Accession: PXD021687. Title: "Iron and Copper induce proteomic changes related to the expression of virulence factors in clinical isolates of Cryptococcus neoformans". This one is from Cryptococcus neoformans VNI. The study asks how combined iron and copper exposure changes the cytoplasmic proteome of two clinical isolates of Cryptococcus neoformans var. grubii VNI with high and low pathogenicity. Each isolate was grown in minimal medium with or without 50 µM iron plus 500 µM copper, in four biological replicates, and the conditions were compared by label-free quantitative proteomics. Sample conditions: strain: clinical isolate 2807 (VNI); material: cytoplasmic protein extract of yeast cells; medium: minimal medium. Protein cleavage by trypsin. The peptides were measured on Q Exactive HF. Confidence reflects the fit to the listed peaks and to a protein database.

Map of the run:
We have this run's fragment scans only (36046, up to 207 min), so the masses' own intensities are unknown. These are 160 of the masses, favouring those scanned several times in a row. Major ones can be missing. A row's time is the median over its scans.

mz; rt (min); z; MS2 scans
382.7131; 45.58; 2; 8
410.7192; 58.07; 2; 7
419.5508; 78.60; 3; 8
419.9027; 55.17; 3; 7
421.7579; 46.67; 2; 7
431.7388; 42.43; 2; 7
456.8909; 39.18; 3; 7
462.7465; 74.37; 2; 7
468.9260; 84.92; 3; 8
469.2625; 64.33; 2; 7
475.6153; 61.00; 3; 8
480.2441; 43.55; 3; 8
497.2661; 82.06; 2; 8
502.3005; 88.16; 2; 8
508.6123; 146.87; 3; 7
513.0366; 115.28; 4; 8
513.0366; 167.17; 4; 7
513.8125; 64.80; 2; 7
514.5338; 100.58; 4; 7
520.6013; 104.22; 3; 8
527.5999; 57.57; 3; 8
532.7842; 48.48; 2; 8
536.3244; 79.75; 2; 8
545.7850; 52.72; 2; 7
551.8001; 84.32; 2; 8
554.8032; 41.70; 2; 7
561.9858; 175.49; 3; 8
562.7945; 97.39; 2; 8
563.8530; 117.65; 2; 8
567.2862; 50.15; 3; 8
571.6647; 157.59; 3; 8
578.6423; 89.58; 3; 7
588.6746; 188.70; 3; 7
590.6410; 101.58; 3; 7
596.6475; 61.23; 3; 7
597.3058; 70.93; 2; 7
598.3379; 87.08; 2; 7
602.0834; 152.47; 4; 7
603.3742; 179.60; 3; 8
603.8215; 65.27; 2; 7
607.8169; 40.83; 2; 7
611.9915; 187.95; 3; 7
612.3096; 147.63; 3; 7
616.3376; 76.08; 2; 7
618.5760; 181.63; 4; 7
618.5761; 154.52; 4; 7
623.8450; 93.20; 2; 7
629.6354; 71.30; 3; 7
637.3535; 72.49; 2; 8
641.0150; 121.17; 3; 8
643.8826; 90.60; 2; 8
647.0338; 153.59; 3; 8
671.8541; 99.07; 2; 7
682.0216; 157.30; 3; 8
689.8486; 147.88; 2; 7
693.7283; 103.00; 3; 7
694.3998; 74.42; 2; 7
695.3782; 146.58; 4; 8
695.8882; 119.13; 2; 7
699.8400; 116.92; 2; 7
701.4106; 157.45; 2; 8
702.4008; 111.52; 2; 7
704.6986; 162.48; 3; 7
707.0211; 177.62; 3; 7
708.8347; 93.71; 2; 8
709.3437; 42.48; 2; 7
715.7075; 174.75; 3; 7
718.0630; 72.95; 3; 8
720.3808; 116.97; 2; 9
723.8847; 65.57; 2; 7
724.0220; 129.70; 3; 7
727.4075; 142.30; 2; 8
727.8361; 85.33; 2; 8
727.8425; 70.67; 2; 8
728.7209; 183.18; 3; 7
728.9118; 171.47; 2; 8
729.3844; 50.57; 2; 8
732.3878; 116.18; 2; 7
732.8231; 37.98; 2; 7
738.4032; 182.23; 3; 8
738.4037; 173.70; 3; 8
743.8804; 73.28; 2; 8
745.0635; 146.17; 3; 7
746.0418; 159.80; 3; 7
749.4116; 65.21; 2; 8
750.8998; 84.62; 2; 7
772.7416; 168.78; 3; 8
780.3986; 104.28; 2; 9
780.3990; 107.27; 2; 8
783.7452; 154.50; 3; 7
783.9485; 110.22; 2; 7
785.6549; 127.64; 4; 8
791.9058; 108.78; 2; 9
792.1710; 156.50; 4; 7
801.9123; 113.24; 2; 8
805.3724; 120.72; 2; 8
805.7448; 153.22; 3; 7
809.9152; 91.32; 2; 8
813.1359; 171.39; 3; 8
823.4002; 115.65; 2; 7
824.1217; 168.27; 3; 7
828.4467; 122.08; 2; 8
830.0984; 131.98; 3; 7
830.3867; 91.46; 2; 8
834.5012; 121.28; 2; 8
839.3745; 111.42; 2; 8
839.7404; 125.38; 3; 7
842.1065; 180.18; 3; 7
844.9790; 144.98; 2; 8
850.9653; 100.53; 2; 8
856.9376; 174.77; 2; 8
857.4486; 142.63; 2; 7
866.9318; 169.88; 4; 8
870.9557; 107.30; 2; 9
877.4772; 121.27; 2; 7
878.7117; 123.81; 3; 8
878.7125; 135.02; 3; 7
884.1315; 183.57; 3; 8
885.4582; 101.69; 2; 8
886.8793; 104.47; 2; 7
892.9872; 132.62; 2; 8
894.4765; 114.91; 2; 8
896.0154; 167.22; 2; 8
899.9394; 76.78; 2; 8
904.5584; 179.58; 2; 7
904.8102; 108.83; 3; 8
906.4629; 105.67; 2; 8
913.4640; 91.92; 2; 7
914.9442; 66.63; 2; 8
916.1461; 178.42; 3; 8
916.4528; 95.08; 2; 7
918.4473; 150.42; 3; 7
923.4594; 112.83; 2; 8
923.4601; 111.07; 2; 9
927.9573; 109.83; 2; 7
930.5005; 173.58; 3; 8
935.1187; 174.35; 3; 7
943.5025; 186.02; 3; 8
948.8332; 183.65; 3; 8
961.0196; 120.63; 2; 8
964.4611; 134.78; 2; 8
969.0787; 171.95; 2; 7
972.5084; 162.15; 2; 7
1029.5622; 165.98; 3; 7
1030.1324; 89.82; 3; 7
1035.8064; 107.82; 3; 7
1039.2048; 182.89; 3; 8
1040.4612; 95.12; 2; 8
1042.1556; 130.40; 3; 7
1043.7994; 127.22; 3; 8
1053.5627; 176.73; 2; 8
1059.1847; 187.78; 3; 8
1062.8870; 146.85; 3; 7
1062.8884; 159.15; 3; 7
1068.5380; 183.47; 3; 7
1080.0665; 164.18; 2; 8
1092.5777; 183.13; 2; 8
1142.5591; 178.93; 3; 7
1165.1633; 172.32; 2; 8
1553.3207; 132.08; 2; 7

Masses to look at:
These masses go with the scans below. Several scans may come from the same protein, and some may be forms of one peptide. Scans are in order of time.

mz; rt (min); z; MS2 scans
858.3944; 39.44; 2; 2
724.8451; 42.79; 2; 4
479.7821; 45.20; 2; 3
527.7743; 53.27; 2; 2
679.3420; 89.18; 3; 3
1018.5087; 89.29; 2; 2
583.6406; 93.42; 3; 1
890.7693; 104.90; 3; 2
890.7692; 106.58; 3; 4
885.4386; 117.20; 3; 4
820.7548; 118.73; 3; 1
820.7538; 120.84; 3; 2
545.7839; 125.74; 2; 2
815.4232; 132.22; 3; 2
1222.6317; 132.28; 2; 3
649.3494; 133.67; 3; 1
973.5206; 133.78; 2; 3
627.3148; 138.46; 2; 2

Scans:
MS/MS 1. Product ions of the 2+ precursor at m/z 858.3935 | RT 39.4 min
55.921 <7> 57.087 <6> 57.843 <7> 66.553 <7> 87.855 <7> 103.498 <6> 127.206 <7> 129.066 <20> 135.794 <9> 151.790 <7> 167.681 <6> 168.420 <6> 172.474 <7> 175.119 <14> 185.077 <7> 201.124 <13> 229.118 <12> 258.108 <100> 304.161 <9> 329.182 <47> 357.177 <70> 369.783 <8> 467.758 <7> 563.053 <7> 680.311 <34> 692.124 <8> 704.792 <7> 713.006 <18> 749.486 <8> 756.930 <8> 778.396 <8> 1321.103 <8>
First choice: AGEVPNDENQSTGLER, fairly confident
Protein: Cytochrome c oxidase subunit 4, mitochondrial (CNAG_05132, J9VIZ5)
Peak labels: y1 (175.119), y2 (304.161), y12(2+) (680.311), b2 (129.066), b3 (258.108), b4 (357.177), a4 (329.182), internal-EV-CO (201.124), internal-EV (229.118)

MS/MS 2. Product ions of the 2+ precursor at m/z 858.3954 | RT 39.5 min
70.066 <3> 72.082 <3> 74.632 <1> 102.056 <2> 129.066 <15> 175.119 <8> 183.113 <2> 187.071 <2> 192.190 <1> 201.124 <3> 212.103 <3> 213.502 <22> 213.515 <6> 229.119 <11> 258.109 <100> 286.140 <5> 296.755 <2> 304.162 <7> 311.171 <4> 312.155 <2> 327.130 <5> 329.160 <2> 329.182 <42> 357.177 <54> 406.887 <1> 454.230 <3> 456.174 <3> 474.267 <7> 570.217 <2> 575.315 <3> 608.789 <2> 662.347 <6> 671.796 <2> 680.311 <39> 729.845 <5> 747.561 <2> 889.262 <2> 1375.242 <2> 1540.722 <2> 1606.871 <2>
Same precursor as scan 1 and at about the same time. The peaks in common include scan 1's b2, b3, b4, y1, y2 and y12(2+).
First choice: AGEVPNDENQSTGLER, confident
Protein: Cytochrome c oxidase subunit 4, mitochondrial (CNAG_05132, J9VIZ5)
Peak labels: y1 (175.119), y2 (304.162), y4 (474.267), y5 (575.315), y6 (662.347), y12(2+) (680.311), y13(2+) (729.845), b2 (129.066), b3 (258.109), b4 (357.177), b5 (454.230), y12-NH3(2+) (671.796), a4 (329.182), internal-GE (187.071), internal-EV-CO (201.124), internal-PN (212.103), internal-EV (229.119), internal-GEV (286.140), internal-VPN (311.171), internal-PND (327.130), internal-PNDE (456.174), internal-PNDEN (570.217), immonium P (70.066), immonium V (72.082), immonium E (102.056)

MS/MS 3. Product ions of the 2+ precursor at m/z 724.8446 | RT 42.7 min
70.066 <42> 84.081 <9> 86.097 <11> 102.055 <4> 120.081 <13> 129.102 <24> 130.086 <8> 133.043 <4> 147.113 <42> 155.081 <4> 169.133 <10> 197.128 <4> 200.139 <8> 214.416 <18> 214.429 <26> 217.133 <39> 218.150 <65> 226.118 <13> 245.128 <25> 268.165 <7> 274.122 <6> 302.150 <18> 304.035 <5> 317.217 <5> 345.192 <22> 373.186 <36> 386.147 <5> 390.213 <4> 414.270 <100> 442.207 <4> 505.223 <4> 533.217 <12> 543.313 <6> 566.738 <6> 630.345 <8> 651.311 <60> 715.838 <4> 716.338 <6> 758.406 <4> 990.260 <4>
First choice: FPGAC[+57.0215]GTQSEPVAK, confident
Protein: Dienelactone hydrolase domain-containing protein (CNAG_05638, J9W219)
Peak labels: y1 (147.113), y2 (218.150), y3 (317.217), y4 (414.270), y5 (543.313), y6 (630.345), y7 (758.406), y13(2+) (651.311), b2 (245.128), b3 (302.150), b4 (373.186), b5 (533.217), y1-H2O (129.102), y1-NH3 (130.086), y2-H2O (200.139), a2 (217.133), a4 (345.192), a5 (505.223), precursor-H2O(2+) (715.838), precursor-NH3(2+) (716.338), internal-PG (155.081), internal-PV-CO (169.133), internal-PV (197.128), internal-PGA (226.118), internal-PVA (268.165), internal-PGAC[+57.0215] (386.147), immonium P (70.066), immonium K-NH3 (84.081), immonium E (102.055), immonium F (120.081), immonium C(cam) (133.043)

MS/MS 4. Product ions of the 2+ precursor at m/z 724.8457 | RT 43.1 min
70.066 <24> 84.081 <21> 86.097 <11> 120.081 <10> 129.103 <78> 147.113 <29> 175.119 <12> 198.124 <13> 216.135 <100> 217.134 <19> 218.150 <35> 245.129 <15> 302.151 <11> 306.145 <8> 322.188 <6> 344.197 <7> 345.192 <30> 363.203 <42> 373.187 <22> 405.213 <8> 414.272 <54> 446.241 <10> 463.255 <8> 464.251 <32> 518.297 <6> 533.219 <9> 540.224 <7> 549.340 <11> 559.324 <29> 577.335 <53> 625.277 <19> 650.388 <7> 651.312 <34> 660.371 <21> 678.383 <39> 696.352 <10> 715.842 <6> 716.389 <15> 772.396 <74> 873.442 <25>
The same precursor as scan 3 and at about the same time. Recurring here: scan 3's b2, b3, b4, b5, y1, y2, y4 and y13(2+).
First choice: FPGAC[+57.0215]GTQSEPVAK, confident
Protein: Dienelactone hydrolase domain-containing protein (CNAG_05638, J9W219)
Peak labels: y1 (147.113), y2 (218.150), y4 (414.272), y13(2+) (651.312), b2 (245.129), b3 (302.151), b4 (373.187), b5 (533.219), y1-H2O (129.103), a2 (217.134), a4 (345.192), precursor-H2O(2+) (715.842), immonium P (70.066), immonium K-NH3 (84.081), immonium F (120.081)
Likely also present: SKFTITPGSEQVR, 2+, precursor 725.39. Ions: y1 (175.119), b2 (216.135), b3 (363.203), b4 (464.251), b5 (577.335), b6 (678.383), y7 (772.396), y8 (873.442)

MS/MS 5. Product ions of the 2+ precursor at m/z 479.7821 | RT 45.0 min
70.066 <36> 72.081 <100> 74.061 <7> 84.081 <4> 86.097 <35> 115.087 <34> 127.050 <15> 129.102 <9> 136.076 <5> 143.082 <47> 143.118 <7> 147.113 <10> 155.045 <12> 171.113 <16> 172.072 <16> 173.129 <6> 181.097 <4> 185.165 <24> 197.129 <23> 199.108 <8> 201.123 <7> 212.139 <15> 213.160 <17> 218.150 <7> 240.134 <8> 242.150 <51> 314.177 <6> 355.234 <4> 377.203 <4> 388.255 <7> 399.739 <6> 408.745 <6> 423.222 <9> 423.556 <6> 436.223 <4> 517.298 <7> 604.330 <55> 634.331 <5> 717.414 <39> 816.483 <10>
First choice: AAVLSEGLAK, confident
Protein: Dienelactone hydrolase domain-containing protein (CNAG_05638, J9W219)
Peak labels: y1 (147.113), y2 (218.150), y4 (388.255), y5 (517.298), y6 (604.330), y7 (717.414), y8 (816.483), y8(2+) (408.745), b2 (143.082), b3 (242.150), b4 (355.234), y1-H2O (129.102), y2-NH3 (201.123), y8-H2O(2+) (399.739), a2 (115.087), internal-AV-CO (143.118), internal-AV (171.113), internal-VL-CO (185.165), internal-VL (213.160), immonium V (72.081), immonium K-NH3 (84.081), immonium L/I (86.097)

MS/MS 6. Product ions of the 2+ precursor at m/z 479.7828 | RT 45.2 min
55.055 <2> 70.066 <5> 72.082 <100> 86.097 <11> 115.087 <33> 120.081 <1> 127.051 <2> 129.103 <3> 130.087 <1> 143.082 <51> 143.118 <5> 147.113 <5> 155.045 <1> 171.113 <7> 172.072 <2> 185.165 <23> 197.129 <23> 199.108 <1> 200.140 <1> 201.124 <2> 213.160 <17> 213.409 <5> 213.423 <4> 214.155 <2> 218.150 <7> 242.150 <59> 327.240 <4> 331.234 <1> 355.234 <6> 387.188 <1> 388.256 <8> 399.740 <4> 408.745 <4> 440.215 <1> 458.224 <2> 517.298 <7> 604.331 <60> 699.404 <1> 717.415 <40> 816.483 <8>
Same precursor as scan 5 and at about the same time. Shared peaks include that scan's y1, y2, y4, y5, y6, y7, y8 and y8(2+).
First choice: AAVLSEGLAK, confident
Protein: Dienelactone hydrolase domain-containing protein (CNAG_05638, J9W219)
Peak labels: y1 (147.113), y2 (218.150), y3 (331.234), y4 (388.256), y5 (517.298), y6 (604.331), y7 (717.415), y8 (816.483), y8(2+) (408.745), b2 (143.082), b3 (242.150), b4 (355.234), y1-H2O (129.103), y1-NH3 (130.087), y2-H2O (200.140), y2-NH3 (201.124), y7-H2O (699.404), y8-H2O(2+) (399.740), a2 (115.087), a3 (214.155), a4 (327.240), internal-AV-CO (143.118), internal-AV (171.113), internal-VL-CO (185.165), internal-VL (213.160), internal-LSEG (387.188), immonium V (72.082), immonium L/I (86.097)

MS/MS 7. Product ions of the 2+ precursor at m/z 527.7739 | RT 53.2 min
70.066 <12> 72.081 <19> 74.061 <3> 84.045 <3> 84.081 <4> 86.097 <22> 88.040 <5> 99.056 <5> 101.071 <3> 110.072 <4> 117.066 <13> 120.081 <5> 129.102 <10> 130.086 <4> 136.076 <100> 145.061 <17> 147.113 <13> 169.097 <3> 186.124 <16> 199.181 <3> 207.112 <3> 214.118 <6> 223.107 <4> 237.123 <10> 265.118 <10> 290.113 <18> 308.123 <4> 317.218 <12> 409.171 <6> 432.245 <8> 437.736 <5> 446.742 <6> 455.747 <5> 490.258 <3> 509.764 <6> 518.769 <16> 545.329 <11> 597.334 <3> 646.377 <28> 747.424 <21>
First choice: GSYTTIDGLK, confident
Protein: Dienelactone hydrolase domain-containing protein (CNAG_05638, J9W219)
Peak labels: y1 (147.113), y3 (317.218), y4 (432.245), y5 (545.329), y6 (646.377), y7 (747.424), y8(2+) (455.747), b2 (145.061), b3 (308.123), b4 (409.171), y1-H2O (129.102), y1-NH3 (130.086), y8-H2O(2+) (446.742), y9-H2O(2+) (490.258), b3-H2O (290.113), a2 (117.066), precursor-H2O(2+) (518.769), internal-YT-CO (237.123), internal-YT (265.118), immonium T (74.061), immonium K-NH3 (84.081), immonium L/I (86.097), immonium D (88.040), immonium Y (136.076)

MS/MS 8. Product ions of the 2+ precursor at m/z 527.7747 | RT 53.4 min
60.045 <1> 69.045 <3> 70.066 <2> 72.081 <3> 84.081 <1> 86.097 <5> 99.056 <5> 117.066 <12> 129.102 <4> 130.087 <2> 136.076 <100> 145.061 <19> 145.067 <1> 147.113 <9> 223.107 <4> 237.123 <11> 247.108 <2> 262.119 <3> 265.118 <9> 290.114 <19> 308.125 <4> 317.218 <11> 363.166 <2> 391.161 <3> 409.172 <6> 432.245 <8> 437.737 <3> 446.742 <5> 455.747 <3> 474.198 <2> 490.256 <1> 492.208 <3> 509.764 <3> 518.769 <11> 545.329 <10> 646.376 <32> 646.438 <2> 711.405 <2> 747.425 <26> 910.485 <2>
The same precursor as scan 7 and at about the same time. Recurring here: scan 7's b4, y1, y3, y4, y5, y6, y7 and y8(2+).
First choice: GSYTTIDGLK, confident
Protein: Dienelactone hydrolase domain-containing protein (CNAG_05638, J9W219)
Peak labels: y1 (147.113), y3 (317.218), y4 (432.245), y5 (545.329), y6 (646.376), y7 (747.425), y8 (910.485), y8(2+) (455.747), b2 (145.061), b3 (308.125), b4 (409.172), y1-H2O (129.102), y1-NH3 (130.087), y8-H2O(2+) (446.742), y9-H2O(2+) (490.256), b3-H2O (290.114), b4-H2O (391.161), b5-H2O (492.208), a2 (117.066), precursor-H2O(2+) (518.769), internal-YT-CO (237.123), internal-YT-H2O (247.108), internal-YT (265.118), immonium S (60.045), immonium K-NH3 (84.081), immonium L/I (86.097), immonium Y (136.076)

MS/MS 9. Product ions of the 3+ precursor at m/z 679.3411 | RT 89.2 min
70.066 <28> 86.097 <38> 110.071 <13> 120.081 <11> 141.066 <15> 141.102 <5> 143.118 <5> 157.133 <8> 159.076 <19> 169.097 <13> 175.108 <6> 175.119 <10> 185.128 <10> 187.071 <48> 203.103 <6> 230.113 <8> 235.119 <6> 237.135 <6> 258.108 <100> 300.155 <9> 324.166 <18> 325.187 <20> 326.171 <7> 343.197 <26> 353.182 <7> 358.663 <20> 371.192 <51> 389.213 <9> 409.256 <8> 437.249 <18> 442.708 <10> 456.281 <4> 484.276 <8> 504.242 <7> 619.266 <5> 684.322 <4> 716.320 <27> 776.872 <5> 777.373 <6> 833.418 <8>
First choice: ADALISVHPTFPAPDDVDR, confident
Protein: Dienelactone hydrolase domain-containing protein (CNAG_05638, J9W219)
Peak labels: y1 (175.119), y3 (389.213), y4 (504.242), y5 (619.266), y6 (716.320), y6(2+) (358.663), y8(2+) (442.708), y14(2+) (776.872), y15(2+) (833.418), b2 (187.071), b3 (258.108), b4 (371.192), b5 (484.276), b4-H2O (353.182), a2 (159.076), a3 (230.113), a4 (343.197), a5 (456.281), internal-PA-CO (141.102), internal-AL-CO (157.133), internal-PA (169.097), internal-AL (185.128), internal-HP (235.119), internal-VH (237.135), internal-DAL (300.155), internal-SVH (324.166), internal-ISVH (437.249), immonium P (70.066), immonium L/I (86.097), immonium H (110.071), immonium F (120.081), y14(2+) M+1 (777.373)

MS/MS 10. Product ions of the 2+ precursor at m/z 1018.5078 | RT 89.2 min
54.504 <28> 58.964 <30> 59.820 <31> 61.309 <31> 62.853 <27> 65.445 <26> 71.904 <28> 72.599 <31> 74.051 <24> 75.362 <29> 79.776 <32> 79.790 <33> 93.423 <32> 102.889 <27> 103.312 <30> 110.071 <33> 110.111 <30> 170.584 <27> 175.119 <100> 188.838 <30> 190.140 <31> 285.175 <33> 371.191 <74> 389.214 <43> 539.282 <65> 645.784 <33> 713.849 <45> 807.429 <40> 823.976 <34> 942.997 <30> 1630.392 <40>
The same neutral mass as scan 9, at another charge and at about the same time. Shared peaks include that scan's b4, y1 and y3.
First choice: ADALISVHPTFPAPDDVDR, tentative
Protein: Dienelactone hydrolase domain-containing protein (CNAG_05638, J9W219), if the peptide is right
Peak labels: y1 (175.119), y3 (389.214), b4 (371.191), b8 (807.429), immonium H (110.071)

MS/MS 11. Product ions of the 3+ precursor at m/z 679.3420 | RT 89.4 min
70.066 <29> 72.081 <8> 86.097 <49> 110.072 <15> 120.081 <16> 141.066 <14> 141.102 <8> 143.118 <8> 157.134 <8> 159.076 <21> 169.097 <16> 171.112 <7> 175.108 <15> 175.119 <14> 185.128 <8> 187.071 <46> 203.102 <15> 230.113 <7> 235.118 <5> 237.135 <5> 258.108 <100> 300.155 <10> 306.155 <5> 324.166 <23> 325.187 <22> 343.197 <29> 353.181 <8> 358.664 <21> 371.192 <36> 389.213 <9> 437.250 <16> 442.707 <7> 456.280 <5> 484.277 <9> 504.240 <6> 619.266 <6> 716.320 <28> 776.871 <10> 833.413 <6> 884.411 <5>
The same precursor as scan 9 and at about the same time. Shared peaks include that scan's y3, y4, y5, y6, y6(2+), y8(2+), y14(2+) and y15(2+).
First choice: ADALISVHPTFPAPDDVDR, confident
Protein: Dienelactone hydrolase domain-containing protein (CNAG_05638, J9W219)
Peak labels: y1 (175.119), y3 (389.213), y4 (504.240), y5 (619.266), y6 (716.320), y6(2+) (358.664), y8 (884.411), y8(2+) (442.707), y14(2+) (776.871), y15(2+) (833.413), b2 (187.071), b3 (258.108), b4 (371.192), b5 (484.277), b4-H2O (353.181), a2 (159.076), a3 (230.113), a4 (343.197), a5 (456.280), internal-PA-CO (141.102), internal-AL-CO (157.134), internal-PA (169.097), internal-AL (185.128), internal-HP (235.118), internal-VH (237.135), internal-DAL (300.155), internal-SVH-H2O (306.155), internal-SVH (324.166), internal-ISVH (437.250), immonium P (70.066), immonium V (72.081), immonium L/I (86.097), immonium H (110.072), immonium F (120.081)

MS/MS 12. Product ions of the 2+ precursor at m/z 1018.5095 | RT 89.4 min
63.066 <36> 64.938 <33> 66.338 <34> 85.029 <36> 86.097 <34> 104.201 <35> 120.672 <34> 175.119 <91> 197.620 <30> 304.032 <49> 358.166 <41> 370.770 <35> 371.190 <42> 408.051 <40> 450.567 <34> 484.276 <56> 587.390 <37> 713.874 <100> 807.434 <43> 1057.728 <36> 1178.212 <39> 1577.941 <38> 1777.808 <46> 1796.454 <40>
The same neutral mass as scan 11, at another charge and at about the same time. The peaks in common include scan 11's b4, b5 and y1.
First choice: ADALISVHPTFPAPDDVDR, tentative
Protein: Dienelactone hydrolase domain-containing protein (CNAG_05638, J9W219), if the peptide is right
Peak labels: y1 (175.119), b4 (371.190), b5 (484.276), b8 (807.434), immonium L/I (86.097)

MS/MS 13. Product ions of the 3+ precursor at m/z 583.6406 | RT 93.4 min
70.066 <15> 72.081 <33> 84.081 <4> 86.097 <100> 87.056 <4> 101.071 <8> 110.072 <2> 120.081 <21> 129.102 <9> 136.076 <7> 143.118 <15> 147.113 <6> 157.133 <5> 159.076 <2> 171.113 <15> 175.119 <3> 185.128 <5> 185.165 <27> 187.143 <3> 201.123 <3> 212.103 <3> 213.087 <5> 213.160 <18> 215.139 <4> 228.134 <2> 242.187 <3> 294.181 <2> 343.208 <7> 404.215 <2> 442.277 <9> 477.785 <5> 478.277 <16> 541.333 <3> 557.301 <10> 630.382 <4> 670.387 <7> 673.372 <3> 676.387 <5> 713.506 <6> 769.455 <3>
First choice: not identified

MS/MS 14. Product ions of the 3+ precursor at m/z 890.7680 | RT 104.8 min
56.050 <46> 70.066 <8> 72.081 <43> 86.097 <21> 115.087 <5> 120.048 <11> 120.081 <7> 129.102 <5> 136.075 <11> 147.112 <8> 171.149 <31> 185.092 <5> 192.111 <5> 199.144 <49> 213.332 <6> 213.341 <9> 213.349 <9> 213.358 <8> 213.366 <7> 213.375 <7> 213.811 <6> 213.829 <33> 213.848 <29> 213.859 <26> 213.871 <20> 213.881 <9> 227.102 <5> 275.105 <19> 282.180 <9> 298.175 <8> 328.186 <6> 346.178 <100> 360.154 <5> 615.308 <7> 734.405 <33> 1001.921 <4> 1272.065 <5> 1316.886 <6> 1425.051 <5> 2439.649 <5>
First choice: VVM[+15.9949]PDFLVGNYATPEMFKPGNEAK, tentative; alternatively VVMPDFLVGNYATPEM[+15.9949]FKPGNEAK, doubtful
Same sequence; the site is what is uncertain.
Protein: Dienelactone hydrolase domain-containing protein (CNAG_05638, J9W219), if the peptide is right
Peak labels (top candidate): y1 (147.112), y6 (615.308), b2 (199.144), b3 (346.178), y1-H2O (129.102), b3-CH4SO (282.180), a2 (171.149), internal-PE (227.102), internal-PDF (360.154), immonium P (70.066), immonium V (72.081), immonium L/I (86.097), immonium F (120.081), immonium Y (136.075)

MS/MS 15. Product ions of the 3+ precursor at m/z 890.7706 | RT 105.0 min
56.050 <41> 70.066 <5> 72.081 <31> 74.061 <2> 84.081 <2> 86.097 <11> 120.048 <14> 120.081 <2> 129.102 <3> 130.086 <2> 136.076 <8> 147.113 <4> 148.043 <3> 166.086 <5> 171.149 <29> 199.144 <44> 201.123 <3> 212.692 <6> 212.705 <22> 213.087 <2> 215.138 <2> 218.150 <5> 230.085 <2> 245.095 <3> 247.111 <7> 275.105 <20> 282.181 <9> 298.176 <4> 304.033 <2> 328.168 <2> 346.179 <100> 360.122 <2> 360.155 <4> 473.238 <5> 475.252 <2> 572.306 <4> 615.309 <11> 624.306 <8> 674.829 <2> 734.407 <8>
First choice: VVM[+15.9949]PDFLVGNYATPEMFKPGNEAK, fairly confident
Protein: Dienelactone hydrolase domain-containing protein (CNAG_05638, J9W219)
Peak labels: y1 (147.113), y1(2+) (74.061), y2 (218.150), y6 (615.309), y11(2+) (624.306), y12(2+) (674.829), b2 (199.144), b3 (346.179), y1-H2O (129.102), y1-NH3 (130.086), y2-NH3 (201.123), b3-CH4SO (282.181), b3-H2O (328.168), a2 (171.149), internal-PD (213.087), internal-M[+15.9949]P (245.095), internal-VM[+15.9949] (247.111), internal-M[+15.9949]PD (360.122), internal-PDF (360.155), internal-PDFL (473.238), internal-DFLV (475.252), internal-PDFLV (572.306), immonium P (70.066), immonium V (72.081), immonium K-NH3 (84.081), immonium L/I (86.097), immonium F (120.081), immonium Y (136.076)

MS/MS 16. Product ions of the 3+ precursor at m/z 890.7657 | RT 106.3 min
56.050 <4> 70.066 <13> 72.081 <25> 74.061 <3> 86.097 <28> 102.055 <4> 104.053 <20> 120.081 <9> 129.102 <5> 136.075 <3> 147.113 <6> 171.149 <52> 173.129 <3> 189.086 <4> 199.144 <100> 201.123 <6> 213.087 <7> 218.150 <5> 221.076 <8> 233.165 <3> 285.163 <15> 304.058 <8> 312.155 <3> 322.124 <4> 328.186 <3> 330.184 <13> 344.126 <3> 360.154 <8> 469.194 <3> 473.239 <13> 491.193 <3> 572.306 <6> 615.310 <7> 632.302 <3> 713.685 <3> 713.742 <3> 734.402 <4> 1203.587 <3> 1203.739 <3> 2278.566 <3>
Same precursor as scan 15. A modification may sit on another residue here, which would move the fragments between the two sites. Shared peaks include scan 15's b2, y1, y1(2+), y2 and y6.
First choice: VVMPDFLVGNYATPEM[+15.9949]FKPGNEAK, fairly confident
Protein: Dienelactone hydrolase domain-containing protein (CNAG_05638, J9W219)
Peak labels: y1 (147.113), y1(2+) (74.061), y2 (218.150), y6 (615.310), y11(2+) (632.302), b2 (199.144), b3 (330.184), y1-H2O (129.102), y2-NH3 (201.123), a2 (171.149), internal-PD (213.087), internal-MPD (344.126), internal-PDF (360.154), internal-PDFL (473.239), internal-MPDF (491.193), internal-PDFLV (572.306), immonium P (70.066), immonium V (72.081), immonium L/I (86.097), immonium E (102.055), immonium M (104.053), immonium F (120.081), immonium Y (136.075)

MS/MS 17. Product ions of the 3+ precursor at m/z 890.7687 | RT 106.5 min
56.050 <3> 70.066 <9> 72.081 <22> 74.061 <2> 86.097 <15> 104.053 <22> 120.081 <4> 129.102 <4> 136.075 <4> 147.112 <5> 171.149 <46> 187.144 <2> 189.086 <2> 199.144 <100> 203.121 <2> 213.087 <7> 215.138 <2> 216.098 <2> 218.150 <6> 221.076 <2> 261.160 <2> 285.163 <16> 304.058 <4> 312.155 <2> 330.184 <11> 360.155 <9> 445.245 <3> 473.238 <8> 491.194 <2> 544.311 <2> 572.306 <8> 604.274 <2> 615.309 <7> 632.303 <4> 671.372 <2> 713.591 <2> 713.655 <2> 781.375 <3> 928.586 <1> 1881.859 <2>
Same precursor as scan 15. A modification may sit on another residue here, which would move the fragments between the two sites. Recurring here: scan 15's b2, y1, y1(2+), y2 and y6.
First choice: VVMPDFLVGNYATPEM[+15.9949]FKPGNEAK, fairly confident
Protein: Dienelactone hydrolase domain-containing protein (CNAG_05638, J9W219)
Peak labels: y1 (147.112), y1(2+) (74.061), y2 (218.150), y6 (615.309), y11(2+) (632.303), b2 (199.144), b3 (330.184), y1-H2O (129.102), a2 (171.149), internal-PD (213.087), internal-FL (261.160), internal-PDF (360.155), internal-PDFL (473.238), internal-MPDF (491.194), internal-PDFLV (572.306), immonium P (70.066), immonium V (72.081), immonium L/I (86.097), immonium M (104.053), immonium F (120.081), immonium Y (136.075)

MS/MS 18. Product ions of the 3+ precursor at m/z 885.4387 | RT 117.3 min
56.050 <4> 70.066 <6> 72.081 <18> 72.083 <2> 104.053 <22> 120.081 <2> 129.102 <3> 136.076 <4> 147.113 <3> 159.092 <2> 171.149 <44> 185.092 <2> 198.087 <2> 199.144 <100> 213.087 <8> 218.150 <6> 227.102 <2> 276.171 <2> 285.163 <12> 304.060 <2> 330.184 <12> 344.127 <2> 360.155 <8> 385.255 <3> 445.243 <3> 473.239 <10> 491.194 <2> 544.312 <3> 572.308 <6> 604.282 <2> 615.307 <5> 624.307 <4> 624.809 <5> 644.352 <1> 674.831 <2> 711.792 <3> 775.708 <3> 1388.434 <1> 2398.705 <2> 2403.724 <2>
Relative to scan 16, the neutral mass is about 15.98 Da lighter. Recurring here: that scan's b2, b3, y1, y2 and y6. Shifted by that mass, divided by the ion's charge: that scan's y11(2+) to 624.307.
First choice: VVMPDFLVGNYATPEMFKPGNEAK, fairly confident
Protein: Dienelactone hydrolase domain-containing protein (CNAG_05638, J9W219)
Peak labels: y1 (147.113), y2 (218.150), y6 (615.307), y11(2+) (624.307), y12(2+) (674.831), y21(3+) (775.708), b2 (199.144), b3 (330.184), y1-H2O (129.102), a2 (171.149), internal-PD-CO (185.092), internal-PD (213.087), internal-PE (227.102), internal-FK (276.171), internal-MPD (344.127), internal-PDF (360.155), internal-PDFL (473.239), internal-MPDF (491.194), internal-PDFLV (572.308), immonium P (70.066), immonium V (72.081), immonium M (104.053), immonium F (120.081), immonium Y (136.076), y11(2+) M+1 (624.809)

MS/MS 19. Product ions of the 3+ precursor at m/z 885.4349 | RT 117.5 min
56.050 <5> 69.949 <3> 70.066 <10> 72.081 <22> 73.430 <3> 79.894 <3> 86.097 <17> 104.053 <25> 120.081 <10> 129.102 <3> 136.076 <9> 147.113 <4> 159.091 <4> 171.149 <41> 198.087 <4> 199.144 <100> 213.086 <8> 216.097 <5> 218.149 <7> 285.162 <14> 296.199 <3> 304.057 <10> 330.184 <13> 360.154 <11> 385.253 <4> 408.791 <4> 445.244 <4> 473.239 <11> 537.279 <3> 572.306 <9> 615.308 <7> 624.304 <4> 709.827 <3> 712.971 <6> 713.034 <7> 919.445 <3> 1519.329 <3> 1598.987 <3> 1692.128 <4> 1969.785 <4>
Same precursor as scan 18 and at about the same time. Recurring here: scan 18's b2, b3, y1, y2, y6 and y11(2+).
First choice: VVMPDFLVGNYATPEMFKPGNEAK, fairly confident
Protein: Dienelactone hydrolase domain-containing protein (CNAG_05638, J9W219)
Peak labels: y1 (147.113), y2 (218.149), y6 (615.308), y11(2+) (624.304), b2 (199.144), b3 (330.184), y1-H2O (129.102), a2 (171.149), internal-PD (213.086), internal-PDF (360.154), internal-PDFL (473.239), internal-PDFLV (572.306), immonium P (70.066), immonium V (72.081), immonium L/I (86.097), immonium M (104.053), immonium F (120.081), immonium Y (136.076)

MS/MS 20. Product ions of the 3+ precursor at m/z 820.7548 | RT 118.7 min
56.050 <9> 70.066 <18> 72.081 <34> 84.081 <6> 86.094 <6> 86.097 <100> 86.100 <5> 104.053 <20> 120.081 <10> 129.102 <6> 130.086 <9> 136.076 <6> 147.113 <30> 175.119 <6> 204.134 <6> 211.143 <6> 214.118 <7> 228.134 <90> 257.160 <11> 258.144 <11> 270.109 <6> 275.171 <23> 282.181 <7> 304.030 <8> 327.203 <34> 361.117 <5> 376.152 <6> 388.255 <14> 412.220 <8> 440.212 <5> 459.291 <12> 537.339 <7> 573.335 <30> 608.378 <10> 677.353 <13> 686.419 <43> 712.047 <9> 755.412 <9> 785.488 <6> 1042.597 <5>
First choice: INVPLAM[+15.9949]LSSSGEDMNVINAIQK, fairly confident; alternatively INVPLAMLSSSGEDM[+15.9949]NVINAIQK, doubtful
Same sequence; the site is what is uncertain.
Protein: Dienelactone hydrolase domain-containing protein (CNAG_05638, J9W219)
Peak labels (top candidate): y1 (147.113), y2 (275.171), y3 (388.255), y4 (459.291), y5 (573.335), y6 (686.419), y7 (785.488), b2 (228.134), b3 (327.203), b5 (537.339), b6 (608.378), b7 (755.412), y1-H2O (129.102), y1-NH3 (130.086), y2-H2O (257.160), y2-NH3 (258.144), internal-PL (211.143), internal-NV (214.118), internal-PLA (282.181), internal-DMN (361.117), immonium P (70.066), immonium V (72.081), immonium K-NH3 (84.081), immonium L/I (86.097), immonium M (104.053)

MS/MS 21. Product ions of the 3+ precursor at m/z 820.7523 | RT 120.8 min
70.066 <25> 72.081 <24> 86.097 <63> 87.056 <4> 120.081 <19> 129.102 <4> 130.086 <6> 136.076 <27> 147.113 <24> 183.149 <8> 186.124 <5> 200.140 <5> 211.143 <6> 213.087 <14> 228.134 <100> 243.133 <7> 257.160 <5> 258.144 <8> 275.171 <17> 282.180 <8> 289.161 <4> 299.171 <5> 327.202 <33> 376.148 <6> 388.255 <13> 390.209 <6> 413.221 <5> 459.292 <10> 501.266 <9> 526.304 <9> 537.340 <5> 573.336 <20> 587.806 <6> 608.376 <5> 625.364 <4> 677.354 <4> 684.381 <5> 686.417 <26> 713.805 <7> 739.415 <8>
The same precursor as scan 20, but 2 min later. A modification may sit on another residue here, which would move the fragments between the two sites. Recurring here: scan 20's b5, b6, y1, y2, y3, y4, y5 and y6.
First choice: INVPLAMLSSSGEDM[+15.9949]NVINAIQK, fairly confident
Protein: Dienelactone hydrolase domain-containing protein (CNAG_05638, J9W219)
Peak labels: y1 (147.113), y2 (275.171), y3 (388.255), y4 (459.292), y5 (573.336), y6 (686.417), b2 (228.134), b3 (327.202), b5 (537.340), b6 (608.376), b7 (739.415), y1-H2O (129.102), y1-NH3 (130.086), y2-H2O (257.160), y2-NH3 (258.144), a2 (200.140), internal-PL-CO (183.149), internal-PL (211.143), internal-PLA (282.180), internal-INA (299.171), internal-PLAM (413.221), internal-PLAML (526.304), immonium P (70.066), immonium V (72.081), immonium L/I (86.097), immonium N (87.056)

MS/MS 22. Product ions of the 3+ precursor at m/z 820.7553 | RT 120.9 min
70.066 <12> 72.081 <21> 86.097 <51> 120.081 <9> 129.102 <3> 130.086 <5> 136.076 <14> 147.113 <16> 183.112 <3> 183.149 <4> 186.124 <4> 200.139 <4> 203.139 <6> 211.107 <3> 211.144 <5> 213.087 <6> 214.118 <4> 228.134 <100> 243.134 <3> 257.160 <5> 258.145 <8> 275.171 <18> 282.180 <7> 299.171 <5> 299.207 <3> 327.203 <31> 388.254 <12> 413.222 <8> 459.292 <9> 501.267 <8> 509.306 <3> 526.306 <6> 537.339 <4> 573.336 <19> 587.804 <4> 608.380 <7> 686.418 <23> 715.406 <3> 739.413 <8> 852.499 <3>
The same precursor as scan 20, but 2 min later. A modification may sit on another residue here, which would move the fragments between the two sites. The peaks in common include scan 20's b5, b6, y1, y2, y3, y4, y5 and y6.
First choice: INVPLAMLSSSGEDM[+15.9949]NVINAIQK, confident
Protein: Dienelactone hydrolase domain-containing protein (CNAG_05638, J9W219)
Peak labels: y1 (147.113), y2 (275.171), y3 (388.254), y4 (459.292), y5 (573.336), y6 (686.418), b2 (228.134), b3 (327.203), b5 (537.339), b6 (608.380), b7 (739.413), b8 (852.499), y1-H2O (129.102), y1-NH3 (130.086), y2-H2O (257.160), y2-NH3 (258.145), b2-NH3 (211.107), a2 (200.139), a3 (299.207), internal-PL-CO (183.149), internal-NV-CO (186.124), internal-PL (211.144), internal-NV (214.118), internal-PLA (282.180), internal-INA (299.171), internal-PLAM (413.222), internal-PLAML (526.306), immonium P (70.066), immonium V (72.081), immonium L/I (86.097)

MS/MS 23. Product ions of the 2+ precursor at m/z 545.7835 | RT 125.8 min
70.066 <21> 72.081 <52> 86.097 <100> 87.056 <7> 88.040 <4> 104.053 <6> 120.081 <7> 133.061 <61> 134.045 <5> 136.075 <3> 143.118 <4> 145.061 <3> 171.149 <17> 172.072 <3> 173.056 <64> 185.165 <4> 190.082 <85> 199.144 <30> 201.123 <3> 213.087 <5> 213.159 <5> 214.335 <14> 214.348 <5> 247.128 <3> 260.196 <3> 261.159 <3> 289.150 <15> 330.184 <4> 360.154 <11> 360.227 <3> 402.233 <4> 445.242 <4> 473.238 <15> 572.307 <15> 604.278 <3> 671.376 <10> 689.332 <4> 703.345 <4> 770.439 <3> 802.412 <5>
First choice: VVMPDFLVGN, confident
Protein: Dienelactone hydrolase domain-containing protein (CNAG_05638, J9W219)
Peak labels: y1 (133.061), y2 (190.082), y3 (289.150), y4 (402.233), b2 (199.144), b3 (330.184), b6 (689.332), b7 (802.412), y2-H2O (172.072), y2-NH3 (173.056), a2 (171.149), internal-LV-CO (185.165), internal-PD (213.087), internal-LV (213.159), internal-FL (261.159), internal-PDF (360.154), internal-FLV (360.227), internal-PDFL (473.238), internal-PDFLV (572.307), immonium P (70.066), immonium V (72.081), immonium L/I (86.097), immonium N (87.056), immonium D (88.040), immonium M (104.053), immonium F (120.081)

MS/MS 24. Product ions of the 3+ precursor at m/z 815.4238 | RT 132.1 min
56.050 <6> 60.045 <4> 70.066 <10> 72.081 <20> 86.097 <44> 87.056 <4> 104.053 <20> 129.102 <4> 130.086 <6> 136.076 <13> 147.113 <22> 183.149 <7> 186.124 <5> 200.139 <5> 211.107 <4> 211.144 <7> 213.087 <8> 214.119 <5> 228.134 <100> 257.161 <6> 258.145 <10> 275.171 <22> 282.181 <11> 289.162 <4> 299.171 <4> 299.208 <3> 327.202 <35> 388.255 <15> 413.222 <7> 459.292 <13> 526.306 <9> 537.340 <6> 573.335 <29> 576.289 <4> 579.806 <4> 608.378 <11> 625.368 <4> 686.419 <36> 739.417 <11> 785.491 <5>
Against scan 21, the neutral mass is about 15.99 Da lighter. Recurring here: scan 21's b6, b7, y1, y2, y3, y4, y5 and y6.
First choice: INVPLAMLSSSGEDMNVINAIQK, confident
Protein: Dienelactone hydrolase domain-containing protein (CNAG_05638, J9W219)
Peak labels: y1 (147.113), y2 (275.171), y3 (388.255), y4 (459.292), y5 (573.335), y6 (686.419), y7 (785.491), b2 (228.134), b3 (327.202), b5 (537.340), b6 (608.378), b7 (739.417), y1-H2O (129.102), y1-NH3 (130.086), y2-H2O (257.161), y2-NH3 (258.145), b2-NH3 (211.107), a2 (200.139), a3 (299.208), internal-PL-CO (183.149), internal-NV-CO (186.124), internal-PL (211.144), internal-NV (214.119), internal-PLA (282.181), internal-INA (299.171), internal-PLAM (413.222), internal-PLAML (526.306), immonium S (60.045), immonium P (70.066), immonium V (72.081), immonium L/I (86.097), immonium N (87.056), immonium M (104.053)

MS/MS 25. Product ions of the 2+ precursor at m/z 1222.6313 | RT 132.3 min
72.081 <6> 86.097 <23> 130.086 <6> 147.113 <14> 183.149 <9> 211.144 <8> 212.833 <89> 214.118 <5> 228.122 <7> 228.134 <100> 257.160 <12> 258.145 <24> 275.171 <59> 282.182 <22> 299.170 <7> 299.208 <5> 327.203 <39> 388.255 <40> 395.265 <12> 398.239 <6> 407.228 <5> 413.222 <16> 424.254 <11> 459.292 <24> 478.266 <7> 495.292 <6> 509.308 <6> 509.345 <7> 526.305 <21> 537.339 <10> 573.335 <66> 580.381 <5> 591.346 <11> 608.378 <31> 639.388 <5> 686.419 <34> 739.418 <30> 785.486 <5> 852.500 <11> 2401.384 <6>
Same neutral mass as scan 24, in a different charge state and at about the same time. The peaks in common include scan 24's b7, y1, y2, y3, y4, y5, y6 and y7.
First choice: INVPLAMLSSSGEDMNVINAIQK, confident
Protein: Dienelactone hydrolase domain-containing protein (CNAG_05638, J9W219)
Peak labels: y1 (147.113), y2 (275.171), y3 (388.255), y4 (459.292), y5 (573.335), y6 (686.419), y7 (785.486), b2 (228.134), b3 (327.203), b4 (424.254), b5 (537.339), b6 (608.378), b7 (739.418), b8 (852.500), y1-NH3 (130.086), y2-H2O (257.160), y2-NH3 (258.145), b4-NH3 (407.228), b6-NH3 (591.346), a3 (299.208), a5 (509.345), a6 (580.381), internal-PL-CO (183.149), internal-PL (211.144), internal-NV (214.118), internal-PLA (282.182), internal-INA (299.170), internal-VINA (398.239), internal-PLAM (413.222), internal-PLAML (526.305), immonium V (72.081), immonium L/I (86.097)

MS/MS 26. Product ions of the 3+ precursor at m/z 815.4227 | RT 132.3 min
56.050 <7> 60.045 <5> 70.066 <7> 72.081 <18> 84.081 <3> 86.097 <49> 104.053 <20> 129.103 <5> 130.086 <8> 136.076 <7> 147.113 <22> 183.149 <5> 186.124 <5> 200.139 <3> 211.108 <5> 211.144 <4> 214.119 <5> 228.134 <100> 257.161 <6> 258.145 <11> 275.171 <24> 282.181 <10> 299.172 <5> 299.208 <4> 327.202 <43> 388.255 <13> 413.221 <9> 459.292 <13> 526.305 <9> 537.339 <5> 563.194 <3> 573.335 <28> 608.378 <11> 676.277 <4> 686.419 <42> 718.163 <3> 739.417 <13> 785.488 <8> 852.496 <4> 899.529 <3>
Same neutral mass as scan 25, in a different charge state and at about the same time. Shared peaks include that scan's b8, y1, y2, y3, y4, y5, y6 and y7.
First choice: INVPLAMLSSSGEDMNVINAIQK, confident
Protein: Dienelactone hydrolase domain-containing protein (CNAG_05638, J9W219)
Peak labels: y1 (147.113), y2 (275.171), y3 (388.255), y4 (459.292), y5 (573.335), y6 (686.419), y7 (785.488), y8 (899.529), b2 (228.134), b3 (327.202), b5 (537.339), b6 (608.378), b7 (739.417), b8 (852.496), y1-H2O (129.103), y1-NH3 (130.086), y2-H2O (257.161), y2-NH3 (258.145), b2-NH3 (211.108), a2 (200.139), a3 (299.208), internal-PL-CO (183.149), internal-NV-CO (186.124), internal-PL (211.144), internal-NV (214.119), internal-PLA (282.181), internal-INA (299.172), internal-PLAM (413.221), internal-PLAML (526.305), immonium S (60.045), immonium P (70.066), immonium V (72.081), immonium K-NH3 (84.081), immonium L/I (86.097), immonium M (104.053)

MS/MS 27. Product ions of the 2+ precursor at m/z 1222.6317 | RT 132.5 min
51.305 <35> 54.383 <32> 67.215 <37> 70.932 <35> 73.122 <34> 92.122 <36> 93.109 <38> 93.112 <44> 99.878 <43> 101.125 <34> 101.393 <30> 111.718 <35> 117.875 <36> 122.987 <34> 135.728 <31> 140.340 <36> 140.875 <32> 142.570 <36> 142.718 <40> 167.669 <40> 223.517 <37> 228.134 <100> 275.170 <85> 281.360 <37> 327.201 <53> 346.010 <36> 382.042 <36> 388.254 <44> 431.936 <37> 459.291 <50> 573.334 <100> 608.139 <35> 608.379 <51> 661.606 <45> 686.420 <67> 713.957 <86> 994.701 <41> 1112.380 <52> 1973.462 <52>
The same neutral mass as scan 24, in a different charge state and at about the same time. Recurring here: that scan's b2, b3, b6, y2, y3, y4, y5 and y6.
First choice: INVPLAMLSSSGEDMNVINAIQK, fairly confident
Protein: Dienelactone hydrolase domain-containing protein (CNAG_05638, J9W219)
Peak labels: y2 (275.170), y3 (388.254), y4 (459.291), y5 (573.334), y6 (686.420), b2 (228.134), b3 (327.201), b6 (608.379)

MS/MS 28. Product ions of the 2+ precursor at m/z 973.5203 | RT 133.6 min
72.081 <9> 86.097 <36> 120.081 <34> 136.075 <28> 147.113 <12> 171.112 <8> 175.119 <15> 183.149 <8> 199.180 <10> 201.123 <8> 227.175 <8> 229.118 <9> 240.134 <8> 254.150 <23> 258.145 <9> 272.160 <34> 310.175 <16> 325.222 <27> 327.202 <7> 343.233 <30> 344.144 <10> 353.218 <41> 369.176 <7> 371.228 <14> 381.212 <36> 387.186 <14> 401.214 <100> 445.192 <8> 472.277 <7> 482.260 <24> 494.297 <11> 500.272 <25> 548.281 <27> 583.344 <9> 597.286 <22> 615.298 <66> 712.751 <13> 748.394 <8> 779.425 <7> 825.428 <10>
First choice: LGTVEDPIPIYSLFPER, confident
Protein: Cytochrome c oxidase subunit 4, mitochondrial (CNAG_05132, J9VIZ5)
Peak labels: y1 (175.119), y3 (401.214), y4 (548.281), y6 (748.394), b2 (171.112), b3 (272.160), b4 (371.228), b5 (500.272), b6 (615.298), b8 (825.428), b3-H2O (254.150), b4-H2O (353.218), b5-H2O (482.260), b6-H2O (597.286), a4 (343.233), a5 (472.277), internal-TV (201.123), internal-VE (229.118), internal-GTV-H2O (240.134), internal-GTV (258.145), internal-VED (344.144), internal-GTVE (387.186), internal-TVED (445.192), immonium V (72.081), immonium L/I (86.097), immonium F (120.081), immonium Y (136.075)

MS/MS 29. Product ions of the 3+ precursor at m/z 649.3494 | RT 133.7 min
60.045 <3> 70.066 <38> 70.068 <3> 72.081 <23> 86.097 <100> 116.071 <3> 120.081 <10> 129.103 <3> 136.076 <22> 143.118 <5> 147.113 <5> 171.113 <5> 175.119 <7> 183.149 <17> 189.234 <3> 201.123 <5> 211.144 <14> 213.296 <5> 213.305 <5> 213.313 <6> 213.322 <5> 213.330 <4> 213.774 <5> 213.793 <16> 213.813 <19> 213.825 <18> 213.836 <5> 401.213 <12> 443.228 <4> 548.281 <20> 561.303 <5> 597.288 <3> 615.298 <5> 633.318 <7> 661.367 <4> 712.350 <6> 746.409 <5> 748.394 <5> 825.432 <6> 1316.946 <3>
Same neutral mass as scan 28, at another charge and at about the same time. Recurring here: scan 28's b2, b6, b8, y1, y3, y4 and y6.
First choice: LGTVEDPIPIYSLFPER, confident
Protein: Cytochrome c oxidase subunit 4, mitochondrial (CNAG_05132, J9VIZ5)
Peak labels: y1 (175.119), y3 (401.213), y4 (548.281), y5 (661.367), y6 (748.394), y9(2+) (561.303), b2 (171.113), b6 (615.298), b7 (712.350), b8 (825.432), b6-H2O (597.288), a2 (143.118), internal-PI-CO (183.149), internal-TV (201.123), internal-PI (211.144), immonium S (60.045), immonium P (70.066), immonium V (72.081), immonium L/I (86.097), immonium F (120.081), immonium Y (136.076)

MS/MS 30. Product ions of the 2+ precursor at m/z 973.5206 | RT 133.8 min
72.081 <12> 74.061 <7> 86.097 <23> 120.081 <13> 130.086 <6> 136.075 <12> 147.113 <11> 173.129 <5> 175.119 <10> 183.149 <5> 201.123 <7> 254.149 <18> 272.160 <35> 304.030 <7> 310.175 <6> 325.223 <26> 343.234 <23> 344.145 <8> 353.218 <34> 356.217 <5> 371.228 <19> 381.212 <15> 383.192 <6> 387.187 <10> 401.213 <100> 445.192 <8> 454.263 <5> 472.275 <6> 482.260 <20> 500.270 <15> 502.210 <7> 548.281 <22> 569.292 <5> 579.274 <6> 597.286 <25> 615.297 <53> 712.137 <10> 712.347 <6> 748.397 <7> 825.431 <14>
Same neutral mass as scan 29, in a different charge state and at about the same time. The peaks in common include that scan's b6, b7, b8, y1, y3, y4 and y6.
First choice: LGTVEDPIPIYSLFPER, confident
Protein: Cytochrome c oxidase subunit 4, mitochondrial (CNAG_05132, J9VIZ5)
Peak labels: y1 (175.119), y3 (401.213), y4 (548.281), y6 (748.397), b3 (272.160), b4 (371.228), b5 (500.270), b6 (615.297), b7 (712.347), b8 (825.431), b3-H2O (254.149), b4-H2O (353.218), b5-H2O (482.260), b6-H2O (597.286), a4 (343.234), a5 (472.275), internal-TV-CO (173.129), internal-TV (201.123), internal-VED (344.145), internal-GTVE (387.187), internal-TVED (445.192), immonium V (72.081), immonium T (74.061), immonium L/I (86.097), immonium F (120.081), immonium Y (136.075)

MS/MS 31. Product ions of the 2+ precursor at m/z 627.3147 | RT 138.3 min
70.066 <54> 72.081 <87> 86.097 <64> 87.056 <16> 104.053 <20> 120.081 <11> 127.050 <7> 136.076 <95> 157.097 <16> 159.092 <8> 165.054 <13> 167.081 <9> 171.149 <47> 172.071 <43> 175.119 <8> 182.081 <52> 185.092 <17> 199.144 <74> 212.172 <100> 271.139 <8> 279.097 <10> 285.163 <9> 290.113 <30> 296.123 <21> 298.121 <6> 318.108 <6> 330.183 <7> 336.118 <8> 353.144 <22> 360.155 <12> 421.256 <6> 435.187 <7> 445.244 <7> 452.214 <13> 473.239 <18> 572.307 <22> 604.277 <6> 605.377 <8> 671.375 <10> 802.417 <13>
Against scan 23, the neutral mass is about 163.06 Da heavier. Shared peaks include that scan's b2, b3 and b7. Moved by the same mass: scan 23's y1 to 296.123 (y2 here), y2 to 353.144 (y3 here), y3 to 452.214 (y4 here).
First choice: VVMPDFLVGNY, confident
Protein: Dienelactone hydrolase domain-containing protein (CNAG_05638, J9W219)
Peak labels: y1 (182.081), y2 (296.123), y3 (353.144), y4 (452.214), b2 (199.144), b3 (330.183), b7 (802.417), y2-NH3 (279.097), y3-NH3 (336.118), y4-NH3 (435.187), a2 (171.149), internal-VG (157.097), internal-GN (172.071), internal-VGN (271.139), internal-PDF (360.155), internal-PDFL (473.239), internal-PDFLV (572.307), immonium P (70.066), immonium V (72.081), immonium L/I (86.097), immonium N (87.056), immonium M (104.053), immonium F (120.081), immonium Y (136.076)

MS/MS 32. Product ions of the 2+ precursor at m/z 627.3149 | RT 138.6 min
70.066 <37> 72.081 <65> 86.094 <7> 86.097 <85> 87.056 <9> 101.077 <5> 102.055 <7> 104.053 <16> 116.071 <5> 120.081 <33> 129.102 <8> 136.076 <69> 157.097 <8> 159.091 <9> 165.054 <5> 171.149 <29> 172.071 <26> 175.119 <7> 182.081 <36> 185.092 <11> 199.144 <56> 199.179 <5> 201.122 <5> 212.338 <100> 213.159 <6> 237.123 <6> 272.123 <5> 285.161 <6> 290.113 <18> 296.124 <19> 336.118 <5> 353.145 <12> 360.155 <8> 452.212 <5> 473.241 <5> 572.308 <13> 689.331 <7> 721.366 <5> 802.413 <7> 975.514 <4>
The same precursor as scan 31 and at about the same time. Shared peaks include that scan's b2, b7, y1, y2, y3 and y4.
First choice: VVMPDFLVGNY, confident
Protein: Dienelactone hydrolase domain-containing protein (CNAG_05638, J9W219)
Peak labels: y1 (182.081), y2 (296.124), y3 (353.145), y4 (452.212), b2 (199.144), b6 (689.331), b7 (802.413), y3-NH3 (336.118), a2 (171.149), internal-VG-CO (129.102), internal-VG (157.097), internal-GN (172.071), internal-LV (213.159), internal-PDF (360.155), internal-PDFL (473.241), internal-PDFLV (572.308), immonium P (70.066), immonium V (72.081), immonium L/I (86.097), immonium N (87.056), immonium M (104.053), immonium F (120.081), immonium Y (136.076)

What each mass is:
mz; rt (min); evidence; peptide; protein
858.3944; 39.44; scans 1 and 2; AGEVPNDENQSTGLER; Cytochrome c oxidase subunit 4, mitochondrial (J9VIZ5)
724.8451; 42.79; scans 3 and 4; FPGAC[+57.0215]GTQSEPVAK; Dienelactone hydrolase domain-containing protein (J9W219)
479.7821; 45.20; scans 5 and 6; AAVLSEGLAK; Dienelactone hydrolase domain-containing protein (J9W219)
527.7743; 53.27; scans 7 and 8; GSYTTIDGLK; Dienelactone hydrolase domain-containing protein (J9W219)
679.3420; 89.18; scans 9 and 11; ADALISVHPTFPAPDDVDR; Dienelactone hydrolase domain-containing protein (J9W219)
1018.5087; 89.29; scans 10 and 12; ADALISVHPTFPAPDDVDR (uncertain); Dienelactone hydrolase domain-containing protein (J9W219), if the peptide is right
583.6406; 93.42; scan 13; unlabelled; -
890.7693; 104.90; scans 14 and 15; VVM[+15.9949]PDFLVGNYATPEMFKPGNEAK; Dienelactone hydrolase domain-containing protein (J9W219)
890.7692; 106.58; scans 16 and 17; VVMPDFLVGNYATPEM[+15.9949]FKPGNEAK; Dienelactone hydrolase domain-containing protein (J9W219)
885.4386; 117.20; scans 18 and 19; VVMPDFLVGNYATPEMFKPGNEAK; Dienelactone hydrolase domain-containing protein (J9W219)
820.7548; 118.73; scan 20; INVPLAM[+15.9949]LSSSGEDMNVINAIQK (site uncertain); Dienelactone hydrolase domain-containing protein (J9W219)
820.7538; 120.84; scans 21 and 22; INVPLAMLSSSGEDM[+15.9949]NVINAIQK; Dienelactone hydrolase domain-containing protein (J9W219)
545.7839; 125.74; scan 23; VVMPDFLVGN; Dienelactone hydrolase domain-containing protein (J9W219)
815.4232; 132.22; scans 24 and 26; INVPLAMLSSSGEDMNVINAIQK; Dienelactone hydrolase domain-containing protein (J9W219)
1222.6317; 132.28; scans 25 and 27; INVPLAMLSSSGEDMNVINAIQK; Dienelactone hydrolase domain-containing protein (J9W219)
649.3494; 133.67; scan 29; LGTVEDPIPIYSLFPER; Cytochrome c oxidase subunit 4, mitochondrial (J9VIZ5)
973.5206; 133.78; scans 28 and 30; LGTVEDPIPIYSLFPER; Cytochrome c oxidase subunit 4, mitochondrial (J9VIZ5)
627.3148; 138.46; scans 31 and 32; VVMPDFLVGNY; Dienelactone hydrolase domain-containing protein (J9W219)

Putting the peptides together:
- Scans 1, 2, 28, 29 and 30: 2 peptides of Cytochrome c oxidase subunit 4, mitochondrial (CNAG_05132, J9VIZ5). These scans cover residues 51-66 and 89-105 of its 158 residues.
- Scans 3, 4, 5, 6, 7, 8, 9, 11, 15, 16, 17, 18, 19, 20, 21, 22, 23, 24, 25, 26, 27, 31 and 32: 8 peptides of Dienelactone hydrolase domain-containing protein (CNAG_05638, J9W219). These scans cover residues 18-27, 67-90, 98-111 and 135-186 of its 241 residues. Scans 10, 12 and 14 may belong here too.